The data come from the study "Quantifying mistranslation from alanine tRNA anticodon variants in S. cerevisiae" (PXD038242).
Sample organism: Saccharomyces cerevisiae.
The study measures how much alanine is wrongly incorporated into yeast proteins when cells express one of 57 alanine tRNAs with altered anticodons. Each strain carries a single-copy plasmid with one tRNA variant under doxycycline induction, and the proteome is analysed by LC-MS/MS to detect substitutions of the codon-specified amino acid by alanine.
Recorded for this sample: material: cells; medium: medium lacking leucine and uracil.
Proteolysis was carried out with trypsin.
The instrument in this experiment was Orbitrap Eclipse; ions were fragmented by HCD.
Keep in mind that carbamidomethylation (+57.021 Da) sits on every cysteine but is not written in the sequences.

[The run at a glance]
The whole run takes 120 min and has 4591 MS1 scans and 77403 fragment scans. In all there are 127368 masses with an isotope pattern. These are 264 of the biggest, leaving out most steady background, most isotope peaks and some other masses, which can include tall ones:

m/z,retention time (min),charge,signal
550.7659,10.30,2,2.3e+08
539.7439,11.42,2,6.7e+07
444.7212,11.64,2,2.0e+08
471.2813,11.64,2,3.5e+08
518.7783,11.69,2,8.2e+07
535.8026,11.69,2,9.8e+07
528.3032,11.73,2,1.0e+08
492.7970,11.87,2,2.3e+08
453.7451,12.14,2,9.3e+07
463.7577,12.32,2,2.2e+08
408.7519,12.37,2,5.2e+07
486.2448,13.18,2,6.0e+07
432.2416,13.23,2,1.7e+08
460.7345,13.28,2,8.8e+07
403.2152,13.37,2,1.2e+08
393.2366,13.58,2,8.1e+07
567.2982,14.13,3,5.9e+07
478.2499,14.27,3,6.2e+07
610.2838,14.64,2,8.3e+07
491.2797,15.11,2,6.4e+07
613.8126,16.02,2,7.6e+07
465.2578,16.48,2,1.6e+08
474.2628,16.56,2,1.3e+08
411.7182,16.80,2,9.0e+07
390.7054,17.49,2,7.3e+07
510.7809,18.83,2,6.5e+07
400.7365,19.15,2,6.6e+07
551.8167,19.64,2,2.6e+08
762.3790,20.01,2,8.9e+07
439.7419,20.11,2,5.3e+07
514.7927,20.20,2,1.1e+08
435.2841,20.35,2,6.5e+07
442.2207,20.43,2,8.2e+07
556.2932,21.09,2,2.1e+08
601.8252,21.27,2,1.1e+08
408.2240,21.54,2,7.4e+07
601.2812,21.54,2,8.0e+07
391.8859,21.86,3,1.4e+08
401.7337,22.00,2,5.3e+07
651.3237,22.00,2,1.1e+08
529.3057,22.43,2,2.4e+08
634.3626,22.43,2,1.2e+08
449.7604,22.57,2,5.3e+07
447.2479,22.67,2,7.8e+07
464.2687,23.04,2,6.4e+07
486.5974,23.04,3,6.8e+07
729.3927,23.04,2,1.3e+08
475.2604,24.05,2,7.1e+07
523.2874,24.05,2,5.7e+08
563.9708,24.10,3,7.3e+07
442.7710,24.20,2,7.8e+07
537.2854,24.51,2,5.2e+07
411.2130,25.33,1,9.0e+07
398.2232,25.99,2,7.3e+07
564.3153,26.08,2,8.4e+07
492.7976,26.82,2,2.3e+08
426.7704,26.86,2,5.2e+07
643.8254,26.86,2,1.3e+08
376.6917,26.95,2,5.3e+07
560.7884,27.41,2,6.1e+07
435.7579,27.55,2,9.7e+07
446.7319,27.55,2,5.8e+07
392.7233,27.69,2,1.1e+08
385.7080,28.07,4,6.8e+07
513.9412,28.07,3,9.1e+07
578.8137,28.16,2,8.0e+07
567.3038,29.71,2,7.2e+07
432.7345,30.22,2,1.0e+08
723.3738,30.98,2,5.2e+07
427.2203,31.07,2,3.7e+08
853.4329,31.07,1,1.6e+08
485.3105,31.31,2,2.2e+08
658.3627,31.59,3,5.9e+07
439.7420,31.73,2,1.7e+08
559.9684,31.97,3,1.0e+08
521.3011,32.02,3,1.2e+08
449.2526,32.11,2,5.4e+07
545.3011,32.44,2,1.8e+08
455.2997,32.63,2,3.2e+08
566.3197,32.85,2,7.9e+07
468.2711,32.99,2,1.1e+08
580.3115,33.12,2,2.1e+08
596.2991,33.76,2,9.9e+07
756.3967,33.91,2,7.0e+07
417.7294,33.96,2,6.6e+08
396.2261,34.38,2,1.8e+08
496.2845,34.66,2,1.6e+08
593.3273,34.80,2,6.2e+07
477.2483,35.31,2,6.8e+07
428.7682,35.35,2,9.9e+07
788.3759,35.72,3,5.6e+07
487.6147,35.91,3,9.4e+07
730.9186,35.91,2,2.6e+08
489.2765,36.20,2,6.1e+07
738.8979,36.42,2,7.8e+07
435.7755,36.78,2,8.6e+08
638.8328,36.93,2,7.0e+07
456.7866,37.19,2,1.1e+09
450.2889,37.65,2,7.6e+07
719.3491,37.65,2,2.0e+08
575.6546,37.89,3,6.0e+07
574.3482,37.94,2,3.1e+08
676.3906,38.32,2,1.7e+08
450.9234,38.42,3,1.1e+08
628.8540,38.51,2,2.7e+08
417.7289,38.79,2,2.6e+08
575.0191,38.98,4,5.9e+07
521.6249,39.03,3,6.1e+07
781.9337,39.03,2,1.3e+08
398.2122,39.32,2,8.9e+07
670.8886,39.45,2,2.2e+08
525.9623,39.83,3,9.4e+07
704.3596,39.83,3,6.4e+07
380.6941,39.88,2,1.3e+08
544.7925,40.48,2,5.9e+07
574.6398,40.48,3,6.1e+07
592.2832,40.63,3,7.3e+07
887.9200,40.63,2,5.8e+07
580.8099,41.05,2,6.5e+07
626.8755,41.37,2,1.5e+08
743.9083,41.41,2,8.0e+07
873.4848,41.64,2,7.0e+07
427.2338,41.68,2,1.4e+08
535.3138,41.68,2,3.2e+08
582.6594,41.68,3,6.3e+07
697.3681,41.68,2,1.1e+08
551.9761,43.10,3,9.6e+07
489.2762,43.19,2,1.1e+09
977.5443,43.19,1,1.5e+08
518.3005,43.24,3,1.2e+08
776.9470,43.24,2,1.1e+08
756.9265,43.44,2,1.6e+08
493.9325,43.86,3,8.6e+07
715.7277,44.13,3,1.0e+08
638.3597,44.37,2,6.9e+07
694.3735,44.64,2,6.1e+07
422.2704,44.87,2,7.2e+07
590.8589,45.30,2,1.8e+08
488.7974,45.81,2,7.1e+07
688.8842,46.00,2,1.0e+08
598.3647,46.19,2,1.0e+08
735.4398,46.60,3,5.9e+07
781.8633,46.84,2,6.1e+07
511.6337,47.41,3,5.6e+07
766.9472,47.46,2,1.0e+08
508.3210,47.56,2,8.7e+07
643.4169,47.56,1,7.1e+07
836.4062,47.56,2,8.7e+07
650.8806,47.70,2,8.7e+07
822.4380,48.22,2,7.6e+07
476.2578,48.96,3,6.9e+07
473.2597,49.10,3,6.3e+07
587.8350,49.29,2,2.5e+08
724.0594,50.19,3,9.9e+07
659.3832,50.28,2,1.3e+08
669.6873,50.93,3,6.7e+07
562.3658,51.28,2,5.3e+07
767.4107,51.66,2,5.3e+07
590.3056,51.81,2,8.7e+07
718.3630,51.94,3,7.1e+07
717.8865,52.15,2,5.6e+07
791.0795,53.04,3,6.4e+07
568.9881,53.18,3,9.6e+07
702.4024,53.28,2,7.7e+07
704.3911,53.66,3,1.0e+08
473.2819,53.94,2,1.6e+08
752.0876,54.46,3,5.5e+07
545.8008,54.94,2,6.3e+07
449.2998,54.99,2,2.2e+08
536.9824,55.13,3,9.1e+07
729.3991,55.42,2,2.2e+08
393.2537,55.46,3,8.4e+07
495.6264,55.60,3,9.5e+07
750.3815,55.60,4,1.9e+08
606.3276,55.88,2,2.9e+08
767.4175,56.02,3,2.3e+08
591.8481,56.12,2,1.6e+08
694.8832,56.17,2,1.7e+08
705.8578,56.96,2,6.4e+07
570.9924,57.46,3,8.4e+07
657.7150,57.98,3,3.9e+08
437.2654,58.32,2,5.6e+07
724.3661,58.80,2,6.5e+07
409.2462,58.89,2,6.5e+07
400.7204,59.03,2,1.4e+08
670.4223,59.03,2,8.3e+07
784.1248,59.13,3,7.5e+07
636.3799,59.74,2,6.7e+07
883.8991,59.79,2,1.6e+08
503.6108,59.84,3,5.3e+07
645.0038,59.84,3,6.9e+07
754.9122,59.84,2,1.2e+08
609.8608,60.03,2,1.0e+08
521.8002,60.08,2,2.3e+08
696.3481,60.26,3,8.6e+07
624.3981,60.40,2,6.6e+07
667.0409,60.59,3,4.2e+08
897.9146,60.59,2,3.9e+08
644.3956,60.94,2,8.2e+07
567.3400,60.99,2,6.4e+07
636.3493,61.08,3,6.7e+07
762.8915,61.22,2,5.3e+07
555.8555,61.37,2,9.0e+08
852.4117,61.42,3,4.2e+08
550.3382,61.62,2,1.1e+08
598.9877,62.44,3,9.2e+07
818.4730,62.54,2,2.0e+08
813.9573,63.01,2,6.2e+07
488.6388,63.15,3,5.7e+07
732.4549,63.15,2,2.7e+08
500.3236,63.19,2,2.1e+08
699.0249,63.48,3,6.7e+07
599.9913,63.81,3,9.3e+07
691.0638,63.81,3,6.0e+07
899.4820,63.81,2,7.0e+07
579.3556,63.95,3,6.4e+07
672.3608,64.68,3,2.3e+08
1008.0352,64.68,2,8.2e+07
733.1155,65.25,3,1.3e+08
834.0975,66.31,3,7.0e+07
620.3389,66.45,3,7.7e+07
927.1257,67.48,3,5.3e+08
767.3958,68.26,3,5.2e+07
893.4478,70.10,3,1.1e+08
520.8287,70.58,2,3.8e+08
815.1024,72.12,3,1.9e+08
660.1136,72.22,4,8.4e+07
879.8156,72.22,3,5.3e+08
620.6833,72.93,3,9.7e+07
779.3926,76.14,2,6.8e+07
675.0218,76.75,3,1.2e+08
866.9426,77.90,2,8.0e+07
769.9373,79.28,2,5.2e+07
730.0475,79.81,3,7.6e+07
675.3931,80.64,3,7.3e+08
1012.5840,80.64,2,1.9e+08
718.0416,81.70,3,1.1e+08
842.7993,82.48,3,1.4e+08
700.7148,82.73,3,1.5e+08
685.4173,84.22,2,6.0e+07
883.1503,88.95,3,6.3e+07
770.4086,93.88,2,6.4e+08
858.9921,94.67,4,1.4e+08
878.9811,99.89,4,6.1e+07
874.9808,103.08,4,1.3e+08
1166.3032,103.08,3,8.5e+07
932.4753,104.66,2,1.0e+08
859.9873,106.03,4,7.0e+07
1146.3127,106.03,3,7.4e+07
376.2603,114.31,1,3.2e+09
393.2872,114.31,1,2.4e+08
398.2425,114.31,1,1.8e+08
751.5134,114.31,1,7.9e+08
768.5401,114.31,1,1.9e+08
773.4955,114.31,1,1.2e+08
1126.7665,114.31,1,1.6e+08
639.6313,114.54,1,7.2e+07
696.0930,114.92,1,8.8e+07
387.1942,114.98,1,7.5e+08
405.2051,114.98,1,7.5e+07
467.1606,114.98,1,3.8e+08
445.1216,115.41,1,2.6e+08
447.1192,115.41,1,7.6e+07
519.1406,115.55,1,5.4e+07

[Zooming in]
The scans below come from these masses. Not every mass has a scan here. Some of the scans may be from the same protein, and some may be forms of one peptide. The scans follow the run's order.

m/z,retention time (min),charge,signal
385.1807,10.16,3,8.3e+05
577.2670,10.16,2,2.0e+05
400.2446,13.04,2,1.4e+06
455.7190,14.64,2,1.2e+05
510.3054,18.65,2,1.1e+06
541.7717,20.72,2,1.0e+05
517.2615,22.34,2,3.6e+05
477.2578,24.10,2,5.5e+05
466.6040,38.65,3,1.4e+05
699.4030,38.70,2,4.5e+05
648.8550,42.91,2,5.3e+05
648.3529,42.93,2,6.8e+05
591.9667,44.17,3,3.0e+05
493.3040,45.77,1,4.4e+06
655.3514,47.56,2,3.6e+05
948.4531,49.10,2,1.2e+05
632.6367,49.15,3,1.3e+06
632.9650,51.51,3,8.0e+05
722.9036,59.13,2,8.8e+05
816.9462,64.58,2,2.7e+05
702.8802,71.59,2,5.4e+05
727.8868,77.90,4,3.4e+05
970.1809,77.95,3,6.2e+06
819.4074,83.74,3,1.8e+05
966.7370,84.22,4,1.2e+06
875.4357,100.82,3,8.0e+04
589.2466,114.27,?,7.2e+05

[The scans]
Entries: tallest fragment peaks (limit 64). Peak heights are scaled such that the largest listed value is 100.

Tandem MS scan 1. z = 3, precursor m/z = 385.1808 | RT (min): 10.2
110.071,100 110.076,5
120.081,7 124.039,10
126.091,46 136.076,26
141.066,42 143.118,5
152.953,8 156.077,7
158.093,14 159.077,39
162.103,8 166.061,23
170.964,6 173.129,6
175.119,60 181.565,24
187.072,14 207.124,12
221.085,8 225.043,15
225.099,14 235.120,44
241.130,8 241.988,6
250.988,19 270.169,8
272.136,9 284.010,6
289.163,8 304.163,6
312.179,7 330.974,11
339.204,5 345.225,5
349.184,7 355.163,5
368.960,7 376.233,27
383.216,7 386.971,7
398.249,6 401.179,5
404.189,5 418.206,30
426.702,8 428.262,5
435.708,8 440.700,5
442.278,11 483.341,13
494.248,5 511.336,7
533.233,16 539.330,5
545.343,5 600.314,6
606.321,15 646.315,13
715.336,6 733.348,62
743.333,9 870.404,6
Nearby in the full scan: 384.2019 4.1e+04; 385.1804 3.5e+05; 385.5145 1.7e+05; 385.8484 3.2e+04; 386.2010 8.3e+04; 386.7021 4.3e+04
Leading candidate: GEPHSIDNER
Certainty: 0.99
Alternative assignments: n/a
Peak assignments: immonium H (110.07), y1-17 (158.09), a2 (159.08), y1 (175.12), b2 (187.07), internal-PH-28 (207.12), internal-HS (225.10), internal-PH (235.12), y2 (304.16), y3-17 (401.18), y3 (418.21), y7-18^2 (426.70), y7^2 (435.71), y4 (533.23), y5 (646.32), y6-18 (715.34), y6 (733.35), y7 (870.40)

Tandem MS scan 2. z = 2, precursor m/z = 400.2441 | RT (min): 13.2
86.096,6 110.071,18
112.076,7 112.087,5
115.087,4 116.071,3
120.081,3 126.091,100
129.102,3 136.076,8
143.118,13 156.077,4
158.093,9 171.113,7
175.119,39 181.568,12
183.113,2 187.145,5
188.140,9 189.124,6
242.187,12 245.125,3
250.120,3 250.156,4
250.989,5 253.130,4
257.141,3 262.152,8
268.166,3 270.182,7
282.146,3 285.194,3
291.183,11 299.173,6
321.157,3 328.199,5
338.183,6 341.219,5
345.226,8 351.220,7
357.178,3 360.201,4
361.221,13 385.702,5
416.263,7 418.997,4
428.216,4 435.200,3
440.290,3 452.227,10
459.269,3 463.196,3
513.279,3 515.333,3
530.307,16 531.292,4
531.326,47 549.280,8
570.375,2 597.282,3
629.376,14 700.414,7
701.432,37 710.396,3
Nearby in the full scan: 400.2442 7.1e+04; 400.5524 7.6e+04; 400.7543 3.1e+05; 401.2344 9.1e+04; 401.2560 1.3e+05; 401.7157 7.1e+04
Leading candidate: K[+42.0106]GIVNAR
Certainty: 0.70
Alternative assignments: LGVNLQR (confidence 0.05)
More than one peptide fits the precursor and some of the fragments.
Peak assignments, taking the likeliest candidate: immonium L/I (86.10), immonium R-17 (112.09), immonium K(ac)-17 (126.09), a1 (143.12), y1-17 (158.09), y1 (175.12), b3 (341.22), y3 (360.20), b4 (440.29), y4 (459.27), y6 (629.38)

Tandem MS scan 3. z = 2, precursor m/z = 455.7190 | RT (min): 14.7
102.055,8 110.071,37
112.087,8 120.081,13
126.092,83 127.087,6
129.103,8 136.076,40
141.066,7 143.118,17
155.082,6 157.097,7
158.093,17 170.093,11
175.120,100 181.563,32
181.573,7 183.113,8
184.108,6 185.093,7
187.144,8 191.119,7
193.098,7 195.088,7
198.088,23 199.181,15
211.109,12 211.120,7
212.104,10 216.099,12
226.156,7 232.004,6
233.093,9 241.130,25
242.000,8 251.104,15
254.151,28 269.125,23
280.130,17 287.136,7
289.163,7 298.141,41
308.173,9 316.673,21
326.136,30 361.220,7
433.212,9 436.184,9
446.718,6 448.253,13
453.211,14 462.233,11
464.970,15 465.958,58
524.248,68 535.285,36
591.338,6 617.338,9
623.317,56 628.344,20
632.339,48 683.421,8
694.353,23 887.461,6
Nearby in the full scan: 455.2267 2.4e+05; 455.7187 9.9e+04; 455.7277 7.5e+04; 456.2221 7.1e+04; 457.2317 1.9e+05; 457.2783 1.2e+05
Leading candidate: no confident match

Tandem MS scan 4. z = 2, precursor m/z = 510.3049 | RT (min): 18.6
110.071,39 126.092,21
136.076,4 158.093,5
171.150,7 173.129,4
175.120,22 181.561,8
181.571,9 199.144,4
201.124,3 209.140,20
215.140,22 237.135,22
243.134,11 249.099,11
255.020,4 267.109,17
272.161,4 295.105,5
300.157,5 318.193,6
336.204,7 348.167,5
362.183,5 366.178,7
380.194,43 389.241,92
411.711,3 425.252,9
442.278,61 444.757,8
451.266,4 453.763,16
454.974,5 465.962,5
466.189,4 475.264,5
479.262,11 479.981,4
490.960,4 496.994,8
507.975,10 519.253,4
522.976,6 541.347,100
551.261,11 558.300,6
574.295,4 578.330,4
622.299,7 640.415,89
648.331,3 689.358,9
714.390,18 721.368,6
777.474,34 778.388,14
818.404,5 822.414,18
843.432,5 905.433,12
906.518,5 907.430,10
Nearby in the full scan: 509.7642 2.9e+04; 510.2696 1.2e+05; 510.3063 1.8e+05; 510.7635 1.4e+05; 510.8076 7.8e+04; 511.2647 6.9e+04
Leading candidate: IEHVVPK[+42.0106]R
Certainty: 0.99
Alternative assignments: n/a
Peak assignments: immonium H (110.07), immonium K(ac)-17 (126.09), y1-17 (158.09), internal-VV-28 (171.15), y1 (175.12), internal-VV (199.14), internal-HV-28 (209.14), a2 (215.14), internal-HV (237.14), b2 (243.13), internal-EH-18 (249.10), internal-EH (267.11), internal-HVV (336.20), internal-EHV-18 (348.17), b3-18 (362.18), internal-EHV (366.18), b3 (380.19), y6^2 (389.24), y3-17 (425.25), y3 (442.28), y7-18^2 (444.76), a4 (451.27), y7^2 (453.76), b4 (479.26), y4 (541.35), b5 (578.33), y5 (640.42), y6 (777.47), y7 (906.52)
Likely co-fragmented peptide: IEGVM[+15.9949]TAQR [z=2] - b3 (300.16), y4 (475.26), y5 (622.30), y6 (721.37), y7 (778.39), y8 (907.43)

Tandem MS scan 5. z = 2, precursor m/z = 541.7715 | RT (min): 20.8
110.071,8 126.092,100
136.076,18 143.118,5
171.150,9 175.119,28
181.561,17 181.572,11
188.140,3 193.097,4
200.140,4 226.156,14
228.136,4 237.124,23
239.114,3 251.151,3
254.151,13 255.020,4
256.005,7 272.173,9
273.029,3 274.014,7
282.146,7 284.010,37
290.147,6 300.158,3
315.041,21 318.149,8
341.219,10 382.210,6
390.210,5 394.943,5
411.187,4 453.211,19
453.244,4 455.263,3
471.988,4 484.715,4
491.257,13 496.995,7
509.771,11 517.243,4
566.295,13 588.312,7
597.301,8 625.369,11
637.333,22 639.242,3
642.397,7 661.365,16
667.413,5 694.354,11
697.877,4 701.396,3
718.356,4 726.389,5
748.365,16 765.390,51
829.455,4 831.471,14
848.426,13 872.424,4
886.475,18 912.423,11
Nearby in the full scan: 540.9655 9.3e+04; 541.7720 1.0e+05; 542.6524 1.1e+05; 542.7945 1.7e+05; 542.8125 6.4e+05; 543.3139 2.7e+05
Leading candidate: K[+42.0106]M[+15.9949]QALYDR
Certainty: 0.99
Alternative assignments: n/a
Peak assignments: immonium K(ac)-17 (126.09), immonium Y (136.08), a1 (143.12), y1 (175.12), b2-64 (254.15), y2 (290.15), b2 (318.15), b3-64 (382.21), y3 (453.21), b4-64 (453.24), parent-64^2 (509.77), b4 (517.24), y4 (566.30), y5 (637.33), y6-17 (748.37), y6 (765.39), y7-64 (848.43), y7 (912.42)

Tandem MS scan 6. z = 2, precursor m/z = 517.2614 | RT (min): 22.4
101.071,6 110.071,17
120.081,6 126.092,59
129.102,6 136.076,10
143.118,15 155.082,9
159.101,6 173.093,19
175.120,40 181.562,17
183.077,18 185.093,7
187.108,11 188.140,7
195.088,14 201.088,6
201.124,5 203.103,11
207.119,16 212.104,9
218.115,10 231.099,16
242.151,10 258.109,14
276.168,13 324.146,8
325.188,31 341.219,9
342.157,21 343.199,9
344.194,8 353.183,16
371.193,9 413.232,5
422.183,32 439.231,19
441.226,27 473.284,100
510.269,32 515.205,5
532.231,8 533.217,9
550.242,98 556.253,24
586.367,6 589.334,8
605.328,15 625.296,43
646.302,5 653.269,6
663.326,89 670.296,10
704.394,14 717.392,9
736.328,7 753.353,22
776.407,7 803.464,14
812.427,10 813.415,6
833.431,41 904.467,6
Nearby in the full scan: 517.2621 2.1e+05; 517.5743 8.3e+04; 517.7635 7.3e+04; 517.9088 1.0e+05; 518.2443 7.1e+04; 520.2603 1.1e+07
Leading candidate: EAGLIQCSR
Certainty: 0.99
Alternative assignments: n/a
Peak assignments: immonium Q (101.07), a2 (173.09), y1 (175.12), b2-18 (183.08), b2 (201.09), internal-AGL (242.15), b3 (258.11), a4 (343.20), b4-18 (353.18), b4 (371.19), y3 (422.18), y4-18 (532.23), y4-17 (533.22), y4 (550.24), y5-17 (646.30), y5 (663.33), y6 (776.41), y7 (833.43), y8 (904.47)

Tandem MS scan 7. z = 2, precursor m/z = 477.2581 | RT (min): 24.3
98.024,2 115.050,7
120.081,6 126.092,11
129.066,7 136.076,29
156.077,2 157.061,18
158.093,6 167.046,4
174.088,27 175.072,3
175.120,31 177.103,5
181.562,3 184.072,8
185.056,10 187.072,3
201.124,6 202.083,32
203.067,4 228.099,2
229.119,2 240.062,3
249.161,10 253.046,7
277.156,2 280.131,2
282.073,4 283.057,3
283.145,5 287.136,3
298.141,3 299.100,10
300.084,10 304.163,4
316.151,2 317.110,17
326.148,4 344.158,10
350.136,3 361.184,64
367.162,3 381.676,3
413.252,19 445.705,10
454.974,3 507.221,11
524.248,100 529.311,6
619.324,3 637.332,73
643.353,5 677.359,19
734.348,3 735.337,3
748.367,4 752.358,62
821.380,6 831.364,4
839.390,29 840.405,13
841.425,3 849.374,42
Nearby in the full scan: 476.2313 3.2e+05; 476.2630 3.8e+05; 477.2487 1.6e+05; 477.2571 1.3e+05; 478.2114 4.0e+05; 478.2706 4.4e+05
Leading candidate: IYGTGLSSR
Certainty: 0.90
Alternative assignments: n/a
Peak assignments: immonium Y (136.08), y1-17 (158.09), y1 (175.12), a2 (249.16), b2 (277.16), y7 (677.36), y8 (840.41)

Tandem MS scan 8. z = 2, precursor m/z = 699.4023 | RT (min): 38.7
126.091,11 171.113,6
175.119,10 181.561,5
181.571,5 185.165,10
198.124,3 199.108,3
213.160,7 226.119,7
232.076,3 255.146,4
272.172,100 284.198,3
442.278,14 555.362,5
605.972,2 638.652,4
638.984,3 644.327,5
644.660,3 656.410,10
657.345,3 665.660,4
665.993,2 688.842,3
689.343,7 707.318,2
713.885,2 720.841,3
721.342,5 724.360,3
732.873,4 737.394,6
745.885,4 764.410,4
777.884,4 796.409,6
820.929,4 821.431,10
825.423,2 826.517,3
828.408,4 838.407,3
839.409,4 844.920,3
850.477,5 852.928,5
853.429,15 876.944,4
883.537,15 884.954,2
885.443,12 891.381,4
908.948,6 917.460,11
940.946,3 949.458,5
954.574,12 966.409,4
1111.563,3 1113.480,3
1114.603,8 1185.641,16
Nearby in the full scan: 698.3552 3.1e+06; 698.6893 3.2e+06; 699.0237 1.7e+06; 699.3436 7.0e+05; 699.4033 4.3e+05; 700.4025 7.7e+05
Leading candidate: VIACAGK[+42.0106]TLPK[+42.0106]R
Certainty: 0.85
Alternative assignments: n/a
Peak assignments: immonium K(ac)-17 (126.09), y1 (175.12), a2 (185.17), b2 (213.16), b3 (284.20), y3 (442.28), y4 (555.36), y5 (656.41), b8-18 (825.42), y6 (826.52), y7 (883.54), y8 (954.57), y9 (1114.60), y10 (1185.64)

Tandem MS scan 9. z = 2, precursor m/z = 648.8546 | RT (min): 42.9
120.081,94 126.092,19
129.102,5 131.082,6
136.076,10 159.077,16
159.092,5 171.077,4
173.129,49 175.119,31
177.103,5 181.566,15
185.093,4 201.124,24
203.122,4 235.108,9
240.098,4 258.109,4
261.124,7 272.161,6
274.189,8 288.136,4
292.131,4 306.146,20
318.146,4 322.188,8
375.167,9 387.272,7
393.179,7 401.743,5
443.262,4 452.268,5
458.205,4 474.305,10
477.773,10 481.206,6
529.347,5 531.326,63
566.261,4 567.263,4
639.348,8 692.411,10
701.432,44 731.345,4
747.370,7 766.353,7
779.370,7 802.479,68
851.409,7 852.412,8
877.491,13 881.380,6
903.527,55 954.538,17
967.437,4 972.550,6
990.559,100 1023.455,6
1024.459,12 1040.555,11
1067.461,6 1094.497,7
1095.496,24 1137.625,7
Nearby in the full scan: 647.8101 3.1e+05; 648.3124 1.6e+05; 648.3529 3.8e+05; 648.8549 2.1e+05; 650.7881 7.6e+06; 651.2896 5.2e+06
Leading candidate: TGFSTTK[+42.0106]GSLVR as its M+1 isotope
Certainty: 0.99
Alternative assignments: n/a
Peak assignments: immonium F (120.08), immonium K(ac)-17 (126.09), a2 (131.08), b2 (159.08), internal-SL-28 (173.13), y1 (175.12), internal-SL (201.12), internal-FS (235.11), internal-TK[+42.0106] (272.16), y2 (274.19), b3-18 (288.14), internal-GFS (292.13), b3 (306.15), b4-18 (375.17), y3 (387.27), b4 (393.18), y7^2 (401.74), y8-18^2 (443.26), y8^2 (452.27), y4 (474.31), y5 (531.33), parent-18^2 (639.35), y6 (701.43), b7-18 (747.37), y7 (802.48), y8 (903.53), y9-18 (972.55), y9 (990.56), y10 (1137.63)

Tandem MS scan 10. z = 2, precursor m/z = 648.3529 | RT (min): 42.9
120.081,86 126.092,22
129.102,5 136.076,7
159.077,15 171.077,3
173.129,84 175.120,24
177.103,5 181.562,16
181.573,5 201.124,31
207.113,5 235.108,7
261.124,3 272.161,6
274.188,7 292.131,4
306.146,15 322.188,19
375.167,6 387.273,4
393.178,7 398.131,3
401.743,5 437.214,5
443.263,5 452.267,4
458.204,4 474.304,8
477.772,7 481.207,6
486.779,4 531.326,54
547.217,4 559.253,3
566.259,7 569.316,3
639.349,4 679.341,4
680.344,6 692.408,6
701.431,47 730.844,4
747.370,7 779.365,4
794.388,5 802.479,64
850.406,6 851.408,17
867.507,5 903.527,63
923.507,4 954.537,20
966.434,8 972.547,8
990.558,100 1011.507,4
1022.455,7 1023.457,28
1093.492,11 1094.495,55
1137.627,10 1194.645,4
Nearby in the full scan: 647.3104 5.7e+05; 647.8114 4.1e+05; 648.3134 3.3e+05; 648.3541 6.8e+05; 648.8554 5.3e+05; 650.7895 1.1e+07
Leading candidate: TGFSTTK[+42.0106]GSLVR
Certainty: 0.99
Alternative assignments: n/a
Peak assignments: immonium F (120.08), immonium K(ac)-17 (126.09), b2 (159.08), y1 (175.12), internal-FS-28 (207.11), internal-FS (235.11), y2 (274.19), internal-GFS (292.13), b3 (306.15), b4-18 (375.17), y3 (387.27), b4 (393.18), y7^2 (401.74), y8-18^2 (443.26), y8^2 (452.27), y4 (474.30), y9-18^2 (486.78), y5 (531.33), y10^2 (569.32), parent-18^2 (639.35), y6 (701.43), b7-18 (747.37), y7 (802.48), y8 (903.53), y9-18 (972.55), y9 (990.56), y10 (1137.63), y11 (1194.65)
Likely co-fragmented peptide: SIAGDGNIEDFR [z=2] - b2 (201.12), b3 (272.16), y2 (322.19), y3 (437.21), y4 (566.26), y5 (679.34), y7 (850.41), y9 (1022.46), y10 (1093.49)

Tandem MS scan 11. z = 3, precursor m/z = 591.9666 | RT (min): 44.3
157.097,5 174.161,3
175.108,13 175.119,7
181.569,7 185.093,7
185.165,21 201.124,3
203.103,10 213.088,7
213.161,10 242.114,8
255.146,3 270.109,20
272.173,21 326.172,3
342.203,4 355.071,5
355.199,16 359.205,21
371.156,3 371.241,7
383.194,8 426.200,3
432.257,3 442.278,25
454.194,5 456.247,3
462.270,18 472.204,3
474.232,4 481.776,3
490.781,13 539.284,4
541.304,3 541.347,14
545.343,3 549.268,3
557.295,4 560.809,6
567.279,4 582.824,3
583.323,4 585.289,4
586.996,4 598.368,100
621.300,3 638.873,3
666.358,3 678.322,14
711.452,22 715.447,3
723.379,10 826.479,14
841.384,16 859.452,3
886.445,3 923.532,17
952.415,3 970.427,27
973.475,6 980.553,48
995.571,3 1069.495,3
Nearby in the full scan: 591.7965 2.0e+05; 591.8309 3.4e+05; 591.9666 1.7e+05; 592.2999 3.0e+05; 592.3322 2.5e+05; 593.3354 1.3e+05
Leading candidate: none found

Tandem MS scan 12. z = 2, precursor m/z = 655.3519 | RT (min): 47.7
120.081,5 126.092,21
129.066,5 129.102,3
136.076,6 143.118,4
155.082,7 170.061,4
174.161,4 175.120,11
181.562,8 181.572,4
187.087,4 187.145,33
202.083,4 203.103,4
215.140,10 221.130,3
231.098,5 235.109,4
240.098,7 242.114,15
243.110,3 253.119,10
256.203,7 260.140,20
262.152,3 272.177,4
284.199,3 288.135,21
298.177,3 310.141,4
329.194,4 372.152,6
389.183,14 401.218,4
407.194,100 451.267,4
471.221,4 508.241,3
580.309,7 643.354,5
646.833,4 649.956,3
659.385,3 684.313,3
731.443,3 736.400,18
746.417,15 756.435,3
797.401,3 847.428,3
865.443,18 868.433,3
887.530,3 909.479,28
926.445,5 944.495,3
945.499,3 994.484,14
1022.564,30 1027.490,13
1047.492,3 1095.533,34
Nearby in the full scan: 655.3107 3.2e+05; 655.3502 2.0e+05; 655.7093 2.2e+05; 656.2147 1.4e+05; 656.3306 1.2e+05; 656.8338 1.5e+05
Leading candidate: TWLYSQK[+42.0106]VSR
Certainty: 0.99
Alternative assignments: n/a
Peak assignments: immonium K(ac)-17 (126.09), immonium Y (136.08), immonium K(ac) (143.12), y1 (175.12), a2 (260.14), y2 (262.15), b2 (288.14), b3 (401.22), parent-17^2 (646.83), y5 (659.39), y6 (746.42), y7 (909.48), y8 (1022.56)

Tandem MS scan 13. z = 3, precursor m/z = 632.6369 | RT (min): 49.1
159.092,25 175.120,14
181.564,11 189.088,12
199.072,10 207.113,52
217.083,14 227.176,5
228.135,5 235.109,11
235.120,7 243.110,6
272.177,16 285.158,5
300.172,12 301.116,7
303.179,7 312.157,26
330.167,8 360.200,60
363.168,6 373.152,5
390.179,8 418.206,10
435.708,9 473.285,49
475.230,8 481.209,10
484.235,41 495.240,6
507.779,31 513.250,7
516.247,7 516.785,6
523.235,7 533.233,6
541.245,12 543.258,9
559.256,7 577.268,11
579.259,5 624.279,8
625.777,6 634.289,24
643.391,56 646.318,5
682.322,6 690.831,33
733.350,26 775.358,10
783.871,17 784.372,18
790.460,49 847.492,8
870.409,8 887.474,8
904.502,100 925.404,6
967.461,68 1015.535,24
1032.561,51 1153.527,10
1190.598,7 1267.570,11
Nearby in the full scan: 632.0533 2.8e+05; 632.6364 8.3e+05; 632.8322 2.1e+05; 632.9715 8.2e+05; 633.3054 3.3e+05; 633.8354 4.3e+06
Relative to scan 1, the neutral mass is about 742.37 Da heavier. Recurring here: that scan's y1, y3, y4, y5, y6, y7 and y7^2.
Leading candidate: DTLWLNGEPHSIDNER
Certainty: 0.99
Alternative assignments: n/a
Peak assignments: immonium W (159.09), y1 (175.12), a2 (189.09), b2-18 (199.07), b2 (217.08), internal-LNG (285.16), internal-NGE (301.12), b3-18 (312.16), b3 (330.17), y3 (418.21), y7^2 (435.71), y8-18^2 (475.23), y8^2 (484.24), b4 (516.25), y4 (533.23), y10^2 (577.27), y11-17^2 (625.78), y11^2 (634.29), y5 (646.32), y12-17^2 (682.32), y12^2 (690.83), y6 (733.35), y13-17^2 (775.36), y13^2 (783.87), y13^2 M+1 (784.37), y7 (870.41), y8 (967.46), y10 (1153.53), y11 (1267.57)

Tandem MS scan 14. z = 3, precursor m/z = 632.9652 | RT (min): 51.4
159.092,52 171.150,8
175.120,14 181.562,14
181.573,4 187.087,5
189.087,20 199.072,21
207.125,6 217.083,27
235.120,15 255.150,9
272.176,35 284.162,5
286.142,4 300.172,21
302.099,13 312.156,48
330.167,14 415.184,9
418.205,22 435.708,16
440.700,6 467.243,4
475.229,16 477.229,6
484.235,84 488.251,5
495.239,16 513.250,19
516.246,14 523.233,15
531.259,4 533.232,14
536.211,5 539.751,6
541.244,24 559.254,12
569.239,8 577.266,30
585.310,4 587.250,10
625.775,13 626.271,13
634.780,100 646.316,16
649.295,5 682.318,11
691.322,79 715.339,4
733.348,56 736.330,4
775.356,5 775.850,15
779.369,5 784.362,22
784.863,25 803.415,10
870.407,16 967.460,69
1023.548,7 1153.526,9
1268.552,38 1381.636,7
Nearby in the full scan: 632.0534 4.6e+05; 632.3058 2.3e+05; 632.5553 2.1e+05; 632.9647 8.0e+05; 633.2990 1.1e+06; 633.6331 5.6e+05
Relative to scan 13, this peptide measures about 0.98 Da heavier. Recurring here: that scan's y5, y6, y7, y7^2, y8, y8^2, y10 and y10^2. Moved by the same mass, divided by the ion's charge: that scan's y11 to 1268.55, y11^2 to 634.78, y12^2 to 691.32, y13^2 to 784.36.
Leading candidate: DTLWLN[+0.9840]GEPHSIDNER
Certainty: 0.99
Alternative assignments: n/a
Peak assignments: immonium W (159.09), y1 (175.12), a2 (189.09), b2-18 (199.07), internal-PH-28 (207.13), b2 (217.08), internal-PH (235.12), internal-LW-28 (272.18), internal-LN[+0.9840]G (286.14), internal-LW (300.17), internal-N[+0.9840]GE (302.10), b3-18 (312.16), b3 (330.17), internal-LN[+0.9840]GE (415.18), y3 (418.21), y7^2 (435.71), y8-18^2 (475.23), y8^2 (484.24), a4 (488.25), b4 (516.25), y4 (533.23), y9-18^2 (539.75), y10^2 (577.27), y11-18^2 (625.78), y11-17^2 (626.27), y11^2 (634.78), y5 (646.32), y12-18^2 (682.32), y12^2 (691.32), y6-18 (715.34), y6 (733.35), y13-18^2 (775.36), y13-17^2 (775.85), y13^2 (784.36), y13^2 M+1 (784.86), y7 (870.41), y8 (967.46), y10 (1153.53), y11 (1268.55), y12 (1381.64)

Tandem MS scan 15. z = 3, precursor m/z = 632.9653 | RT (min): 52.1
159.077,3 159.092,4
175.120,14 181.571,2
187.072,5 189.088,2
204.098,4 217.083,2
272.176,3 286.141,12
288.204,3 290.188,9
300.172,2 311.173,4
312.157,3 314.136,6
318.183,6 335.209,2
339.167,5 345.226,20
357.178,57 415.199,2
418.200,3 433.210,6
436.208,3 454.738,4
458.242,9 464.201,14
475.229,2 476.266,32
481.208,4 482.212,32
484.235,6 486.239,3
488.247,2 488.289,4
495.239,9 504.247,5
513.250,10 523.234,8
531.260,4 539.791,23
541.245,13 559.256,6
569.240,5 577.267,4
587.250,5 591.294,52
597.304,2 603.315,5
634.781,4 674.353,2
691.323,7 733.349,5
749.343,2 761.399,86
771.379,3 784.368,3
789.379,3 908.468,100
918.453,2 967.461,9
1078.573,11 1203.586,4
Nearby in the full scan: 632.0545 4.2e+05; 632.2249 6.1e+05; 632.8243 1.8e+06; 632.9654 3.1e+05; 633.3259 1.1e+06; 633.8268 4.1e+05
Same precursor as scan 14. The peaks in common include that scan's y1, y6, y8, y8^2, y10^2, y11^2, y12^2 and y13^2.
Leading candidate: DTLWLN[+0.9840]GEPHSIDNER
Certainty: 0.90
Alternative assignments: n/a
Peak assignments: immonium W (159.09), y1 (175.12), a2 (189.09), b2 (217.08), b3-18 (312.16), y8-18^2 (475.23), y8^2 (484.24), y10^2 (577.27), y11^2 (634.78), y12^2 (691.32), y6 (733.35), y13^2 (784.37), y8 (967.46)

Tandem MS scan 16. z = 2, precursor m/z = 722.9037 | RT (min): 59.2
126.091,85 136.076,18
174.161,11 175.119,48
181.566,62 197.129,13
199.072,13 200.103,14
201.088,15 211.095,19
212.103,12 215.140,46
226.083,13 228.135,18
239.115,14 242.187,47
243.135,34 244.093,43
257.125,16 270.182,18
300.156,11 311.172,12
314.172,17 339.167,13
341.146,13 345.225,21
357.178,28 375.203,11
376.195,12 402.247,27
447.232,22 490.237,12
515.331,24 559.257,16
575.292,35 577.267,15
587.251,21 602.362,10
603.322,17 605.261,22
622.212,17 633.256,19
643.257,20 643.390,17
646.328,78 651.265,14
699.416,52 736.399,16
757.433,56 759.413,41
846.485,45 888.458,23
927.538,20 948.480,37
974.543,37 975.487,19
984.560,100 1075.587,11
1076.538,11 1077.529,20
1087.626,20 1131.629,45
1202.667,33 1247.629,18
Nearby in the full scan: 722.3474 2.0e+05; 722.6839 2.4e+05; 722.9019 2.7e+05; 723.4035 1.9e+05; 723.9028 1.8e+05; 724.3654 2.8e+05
Leading candidate: ELAFGK[+42.0106]NQINLR
Certainty: 0.99
Alternative assignments: n/a
Peak assignments: immonium K(ac)-17 (126.09), y1 (175.12), a2 (215.14), b2 (243.14), b3 (314.17), internal-FGK[+42.0106] (375.20), y3 (402.25), y4 (515.33), y5 (643.39), y6 (757.43), y7 (927.54), y8 (984.56), y9 (1131.63), y10 (1202.67)

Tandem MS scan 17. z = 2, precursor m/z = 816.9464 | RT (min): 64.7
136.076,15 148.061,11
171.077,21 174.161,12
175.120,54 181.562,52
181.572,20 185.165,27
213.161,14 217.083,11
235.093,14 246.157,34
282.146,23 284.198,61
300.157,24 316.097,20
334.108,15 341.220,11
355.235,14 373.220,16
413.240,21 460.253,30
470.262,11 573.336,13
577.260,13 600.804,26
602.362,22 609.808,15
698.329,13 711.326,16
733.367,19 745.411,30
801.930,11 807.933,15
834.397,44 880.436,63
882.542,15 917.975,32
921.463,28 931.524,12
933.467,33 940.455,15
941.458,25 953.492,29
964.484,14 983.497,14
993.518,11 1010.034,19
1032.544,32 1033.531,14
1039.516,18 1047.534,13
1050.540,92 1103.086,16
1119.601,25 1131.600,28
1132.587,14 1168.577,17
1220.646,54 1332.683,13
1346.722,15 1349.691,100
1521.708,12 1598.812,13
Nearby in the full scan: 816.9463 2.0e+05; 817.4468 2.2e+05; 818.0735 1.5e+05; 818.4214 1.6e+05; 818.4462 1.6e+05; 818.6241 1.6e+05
Leading candidate: LK[+42.0106]EK[+42.0106]GIFCISPTR
Certainty: 0.90
Alternative assignments: n/a
Peak assignments: y1 (175.12), b2 (284.20), internal-K[+42.0106]GI (341.22), y3 (373.22), b3 (413.24), y4 (460.25), internal-K[+42.0106]EK[+42.0106] (470.26), y5 (573.34), y6 (733.37), parent-18^2 (807.93), y7 (880.44), y8 (993.52), y9 (1050.54), y10 (1220.65), y11 (1349.69)

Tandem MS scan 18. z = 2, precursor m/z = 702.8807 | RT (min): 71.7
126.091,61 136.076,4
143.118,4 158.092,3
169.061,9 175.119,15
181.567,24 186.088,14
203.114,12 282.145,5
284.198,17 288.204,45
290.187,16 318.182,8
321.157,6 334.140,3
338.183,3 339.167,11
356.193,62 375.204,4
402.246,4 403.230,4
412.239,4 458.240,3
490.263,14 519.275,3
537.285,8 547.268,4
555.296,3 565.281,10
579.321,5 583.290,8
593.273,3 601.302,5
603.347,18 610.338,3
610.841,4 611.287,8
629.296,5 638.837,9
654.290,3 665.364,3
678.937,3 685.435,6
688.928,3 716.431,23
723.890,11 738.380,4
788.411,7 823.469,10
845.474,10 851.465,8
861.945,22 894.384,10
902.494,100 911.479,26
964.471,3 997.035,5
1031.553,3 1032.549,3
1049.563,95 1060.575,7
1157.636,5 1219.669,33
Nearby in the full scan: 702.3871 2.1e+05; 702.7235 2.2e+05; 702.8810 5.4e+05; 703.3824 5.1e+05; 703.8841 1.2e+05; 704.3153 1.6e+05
Leading candidate: GQK[+42.0106]FGELLSDIR
Certainty: 0.99
Alternative assignments: n/a
Peak assignments: immonium K(ac)-17 (126.09), immonium K(ac) (143.12), a2 (158.09), b2-17 (169.06), y1 (175.12), b2 (186.09), y2 (288.20), internal-K[+42.0106]F-28 (290.19), internal-K[+42.0106]F (318.18), internal-FGE (334.14), b3-18 (338.18), b3-17 (339.17), b3 (356.19), internal-K[+42.0106]FG (375.20), y3 (403.23), y4 (490.26), y5 (603.35), y10^2 (610.34), y10^2 M+1 (610.84), y11-18^2 (665.36), y6 (716.43), y7 (845.47), y8 (902.49), y9-18 (1031.55), y9-18 M+1 (1032.55), y9 (1049.56), y10 (1219.67)

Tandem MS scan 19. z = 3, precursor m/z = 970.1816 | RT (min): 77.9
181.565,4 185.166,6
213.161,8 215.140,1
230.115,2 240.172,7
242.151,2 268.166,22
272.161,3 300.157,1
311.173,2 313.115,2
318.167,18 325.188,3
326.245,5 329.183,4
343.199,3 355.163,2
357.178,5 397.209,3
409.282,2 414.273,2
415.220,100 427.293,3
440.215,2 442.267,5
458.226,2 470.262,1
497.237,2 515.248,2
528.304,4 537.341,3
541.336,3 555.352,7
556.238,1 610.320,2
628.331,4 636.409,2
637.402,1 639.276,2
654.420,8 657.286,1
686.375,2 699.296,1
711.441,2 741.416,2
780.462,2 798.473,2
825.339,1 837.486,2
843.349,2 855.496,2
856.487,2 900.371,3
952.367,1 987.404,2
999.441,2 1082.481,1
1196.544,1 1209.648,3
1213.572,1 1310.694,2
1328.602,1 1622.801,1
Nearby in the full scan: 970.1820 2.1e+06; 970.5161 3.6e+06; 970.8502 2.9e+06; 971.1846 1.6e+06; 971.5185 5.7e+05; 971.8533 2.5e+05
Leading candidate: VILTQVGSGPQETNESLIDAK[+42.0106]TGLPK[+42.0106]E
Certainty: 0.90
Alternative assignments: n/a
Peak assignments: a2 (185.17), b2 (213.16), internal-LT (215.14), internal-TQ (230.12), internal-PK[+42.0106]-28 (240.17), internal-AK[+42.0106] (242.15), internal-PK[+42.0106] (268.17), internal-K[+42.0106]T (272.16), y2-18 (300.16), internal-TQV-18 (311.17), y2 (318.17), internal-LTQ-18 (325.19), b3 (326.25), internal-TQV (329.18), internal-LTQ (343.20), internal-PQE (355.16), internal-DAK[+42.0106] (357.18), y3-18 (397.21), b4-18 (409.28), y3 (415.22), b4 (427.29), internal-LTQV (442.27), internal-DAK[+42.0106]T (458.23), internal-IDAK[+42.0106] (470.26), y4 (528.30), b5-18 (537.34), b5 (555.35), b6-18 (636.41), b6 (654.42), y6 (686.38), internal-PQETNE (699.30), b7 (711.44), b8-18 (780.46), b8 (798.47), b9-18 (837.49), b9 (855.50), y7 (856.49), b12 (1209.65), b13 (1310.69), b16-18 (1622.80)

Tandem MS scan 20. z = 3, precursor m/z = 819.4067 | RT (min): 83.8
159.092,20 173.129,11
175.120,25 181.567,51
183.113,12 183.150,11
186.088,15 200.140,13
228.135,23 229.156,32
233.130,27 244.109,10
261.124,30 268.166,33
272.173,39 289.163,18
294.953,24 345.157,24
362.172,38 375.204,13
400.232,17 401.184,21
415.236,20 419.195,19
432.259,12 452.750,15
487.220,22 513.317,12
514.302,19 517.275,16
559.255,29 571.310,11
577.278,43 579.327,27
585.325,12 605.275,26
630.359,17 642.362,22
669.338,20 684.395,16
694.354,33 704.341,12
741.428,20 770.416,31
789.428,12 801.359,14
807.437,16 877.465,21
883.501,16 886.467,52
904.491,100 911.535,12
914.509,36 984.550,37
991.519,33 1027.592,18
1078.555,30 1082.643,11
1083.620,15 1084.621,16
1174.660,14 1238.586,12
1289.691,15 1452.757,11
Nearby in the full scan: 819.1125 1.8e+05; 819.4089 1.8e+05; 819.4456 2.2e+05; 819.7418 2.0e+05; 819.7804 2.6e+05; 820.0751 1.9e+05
Leading candidate: QVFPK[+42.0106]FSLNDCSSPLDFK[+42.0106]SR
Certainty: 0.90
Alternative assignments: n/a
Peak assignments: y1 (175.12), a2 (200.14), b2 (228.14), b3 (375.20), y3-17 (415.24), y3 (432.26), y7^2 (452.75), internal-VFPK[+42.0106] (514.30), y4 (579.33), b5 (642.36), y5 (694.35), b6 (789.43), y6 (807.44), y7 (904.49), y8 (991.52), y9 (1078.56), y10 (1238.59)

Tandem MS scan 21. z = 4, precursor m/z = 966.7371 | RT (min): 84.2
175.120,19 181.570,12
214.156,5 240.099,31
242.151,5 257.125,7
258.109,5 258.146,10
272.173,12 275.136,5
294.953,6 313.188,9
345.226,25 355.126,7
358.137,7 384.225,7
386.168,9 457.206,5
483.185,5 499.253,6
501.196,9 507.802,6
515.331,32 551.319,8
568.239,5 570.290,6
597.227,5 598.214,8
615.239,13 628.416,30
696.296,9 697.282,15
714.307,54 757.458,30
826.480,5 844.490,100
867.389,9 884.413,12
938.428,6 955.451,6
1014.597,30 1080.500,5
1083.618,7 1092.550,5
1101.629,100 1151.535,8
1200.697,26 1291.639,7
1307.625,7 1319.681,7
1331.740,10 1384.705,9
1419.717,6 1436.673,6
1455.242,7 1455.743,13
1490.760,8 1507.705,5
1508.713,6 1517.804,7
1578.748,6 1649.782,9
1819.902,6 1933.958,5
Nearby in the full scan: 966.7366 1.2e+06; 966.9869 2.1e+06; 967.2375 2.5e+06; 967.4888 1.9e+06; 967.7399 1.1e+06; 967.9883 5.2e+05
Leading candidate: unidentified

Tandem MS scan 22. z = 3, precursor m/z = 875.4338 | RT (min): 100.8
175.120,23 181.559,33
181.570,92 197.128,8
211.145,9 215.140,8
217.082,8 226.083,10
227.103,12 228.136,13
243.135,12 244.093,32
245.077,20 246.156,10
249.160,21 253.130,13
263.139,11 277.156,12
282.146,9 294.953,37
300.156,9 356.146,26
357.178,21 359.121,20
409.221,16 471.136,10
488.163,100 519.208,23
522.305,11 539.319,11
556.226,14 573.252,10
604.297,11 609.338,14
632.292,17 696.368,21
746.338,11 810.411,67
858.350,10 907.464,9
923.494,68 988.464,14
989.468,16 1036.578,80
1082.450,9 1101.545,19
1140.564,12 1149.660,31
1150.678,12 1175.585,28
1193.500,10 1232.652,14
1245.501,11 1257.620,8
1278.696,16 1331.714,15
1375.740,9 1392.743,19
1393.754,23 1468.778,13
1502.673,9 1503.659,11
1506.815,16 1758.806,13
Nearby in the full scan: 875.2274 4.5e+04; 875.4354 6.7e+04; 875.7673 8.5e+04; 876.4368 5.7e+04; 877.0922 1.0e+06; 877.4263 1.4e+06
Leading candidate: DENEIPEEYLNEILLNSSIYAR
Certainty: 0.99
Alternative assignments: n/a
Peak assignments: y1 (175.12), internal-IP (211.15), internal-EI-28 (215.14), a2 (217.08), internal-EN-18 (226.08), internal-PE (227.10), internal-LN (228.14), internal-EI (243.14), internal-EN (244.09), b2 (245.08), y2 (246.16), internal-YL-28 (249.16), internal-YL (277.16), internal-PEE (356.15), internal-NEI (357.18), b3 (359.12), y3 (409.22), b4-17 (471.14), b4 (488.16), internal-PEEY (519.21), y4 (522.31), y5 (609.34), internal-PEEYL (632.29), y6 (696.37), internal-PEEYLN (746.34), y7 (810.41), y8 (923.49), y9 (1036.58), y10 (1149.66), y11 (1278.70), y12-17 (1375.74), y12 (1392.74), y12 M+1 (1393.75)

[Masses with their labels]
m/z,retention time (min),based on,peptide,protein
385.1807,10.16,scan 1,GEPHSIDNER,MVD1
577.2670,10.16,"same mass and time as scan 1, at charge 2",GEPHSIDNER,MVD1
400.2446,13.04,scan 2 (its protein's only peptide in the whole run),K[+42.0106]GIVNAR (uncertain),"YEL008W, if the peptide is right (rests on one peptide)"
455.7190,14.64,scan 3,unlabelled,-
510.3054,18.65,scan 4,IEHVVPK[+42.0106]R,MVD1
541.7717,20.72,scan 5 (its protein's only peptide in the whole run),K[+42.0106]M[+15.9949]QALYDR,TYW3 (rests on one peptide)
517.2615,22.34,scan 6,EAGLIQCSR,YPK9
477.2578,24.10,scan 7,IYGTGLSSR,YPK9
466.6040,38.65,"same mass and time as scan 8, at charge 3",VIACAGK[+42.0106]TLPK[+42.0106]R,YPK9
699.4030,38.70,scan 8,VIACAGK[+42.0106]TLPK[+42.0106]R,YPK9
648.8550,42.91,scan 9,TGFSTTK[+42.0106]GSLVR as its M+1 isotope,YPK9
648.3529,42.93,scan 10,TGFSTTK[+42.0106]GSLVR,YPK9
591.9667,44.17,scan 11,unlabelled,-
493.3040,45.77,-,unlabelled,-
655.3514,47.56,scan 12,TWLYSQK[+42.0106]VSR,YPK9
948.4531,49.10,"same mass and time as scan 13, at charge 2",DTLWLNGEPHSIDNER,MVD1
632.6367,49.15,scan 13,DTLWLNGEPHSIDNER,MVD1
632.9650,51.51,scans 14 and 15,DTLWLN[+0.9840]GEPHSIDNER,MVD1
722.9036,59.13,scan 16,ELAFGK[+42.0106]NQINLR,YPK9
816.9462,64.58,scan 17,LK[+42.0106]EK[+42.0106]GIFCISPTR,YPK9
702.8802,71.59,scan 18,GQK[+42.0106]FGELLSDIR,YPK9
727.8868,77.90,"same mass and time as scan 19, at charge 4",VILTQVGSGPQETNESLIDAK[+42.0106]TGLPK[+42.0106]E,MVD1
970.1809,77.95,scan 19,VILTQVGSGPQETNESLIDAK[+42.0106]TGLPK[+42.0106]E,MVD1
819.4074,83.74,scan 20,QVFPK[+42.0106]FSLNDCSSPLDFK[+42.0106]SR,YPK9
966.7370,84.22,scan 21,unlabelled,-
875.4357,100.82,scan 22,DENEIPEEYLNEILLNSSIYAR,YPK9
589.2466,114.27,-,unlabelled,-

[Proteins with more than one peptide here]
- Scans 1, 4, 13, 14, 15 and 19: 4 peptides of Diphosphomevalonate decarboxylase (MVD1, P32377). These scans cover residues 59-74, 226-233 and 370-396 of its 396 residues.
- Scans 6, 7, 8, 9, 10, 12, 16, 17, 18, 20 and 22: 10 peptides of Vacuolar cation-transporting ATPase YPK9 (YPK9, Q12697). These scans cover residues 155-163, 471-482, 666-677, 756-768, 806-837, 991-1012, 1066-1074 and 1141-1162 of its 1472 residues.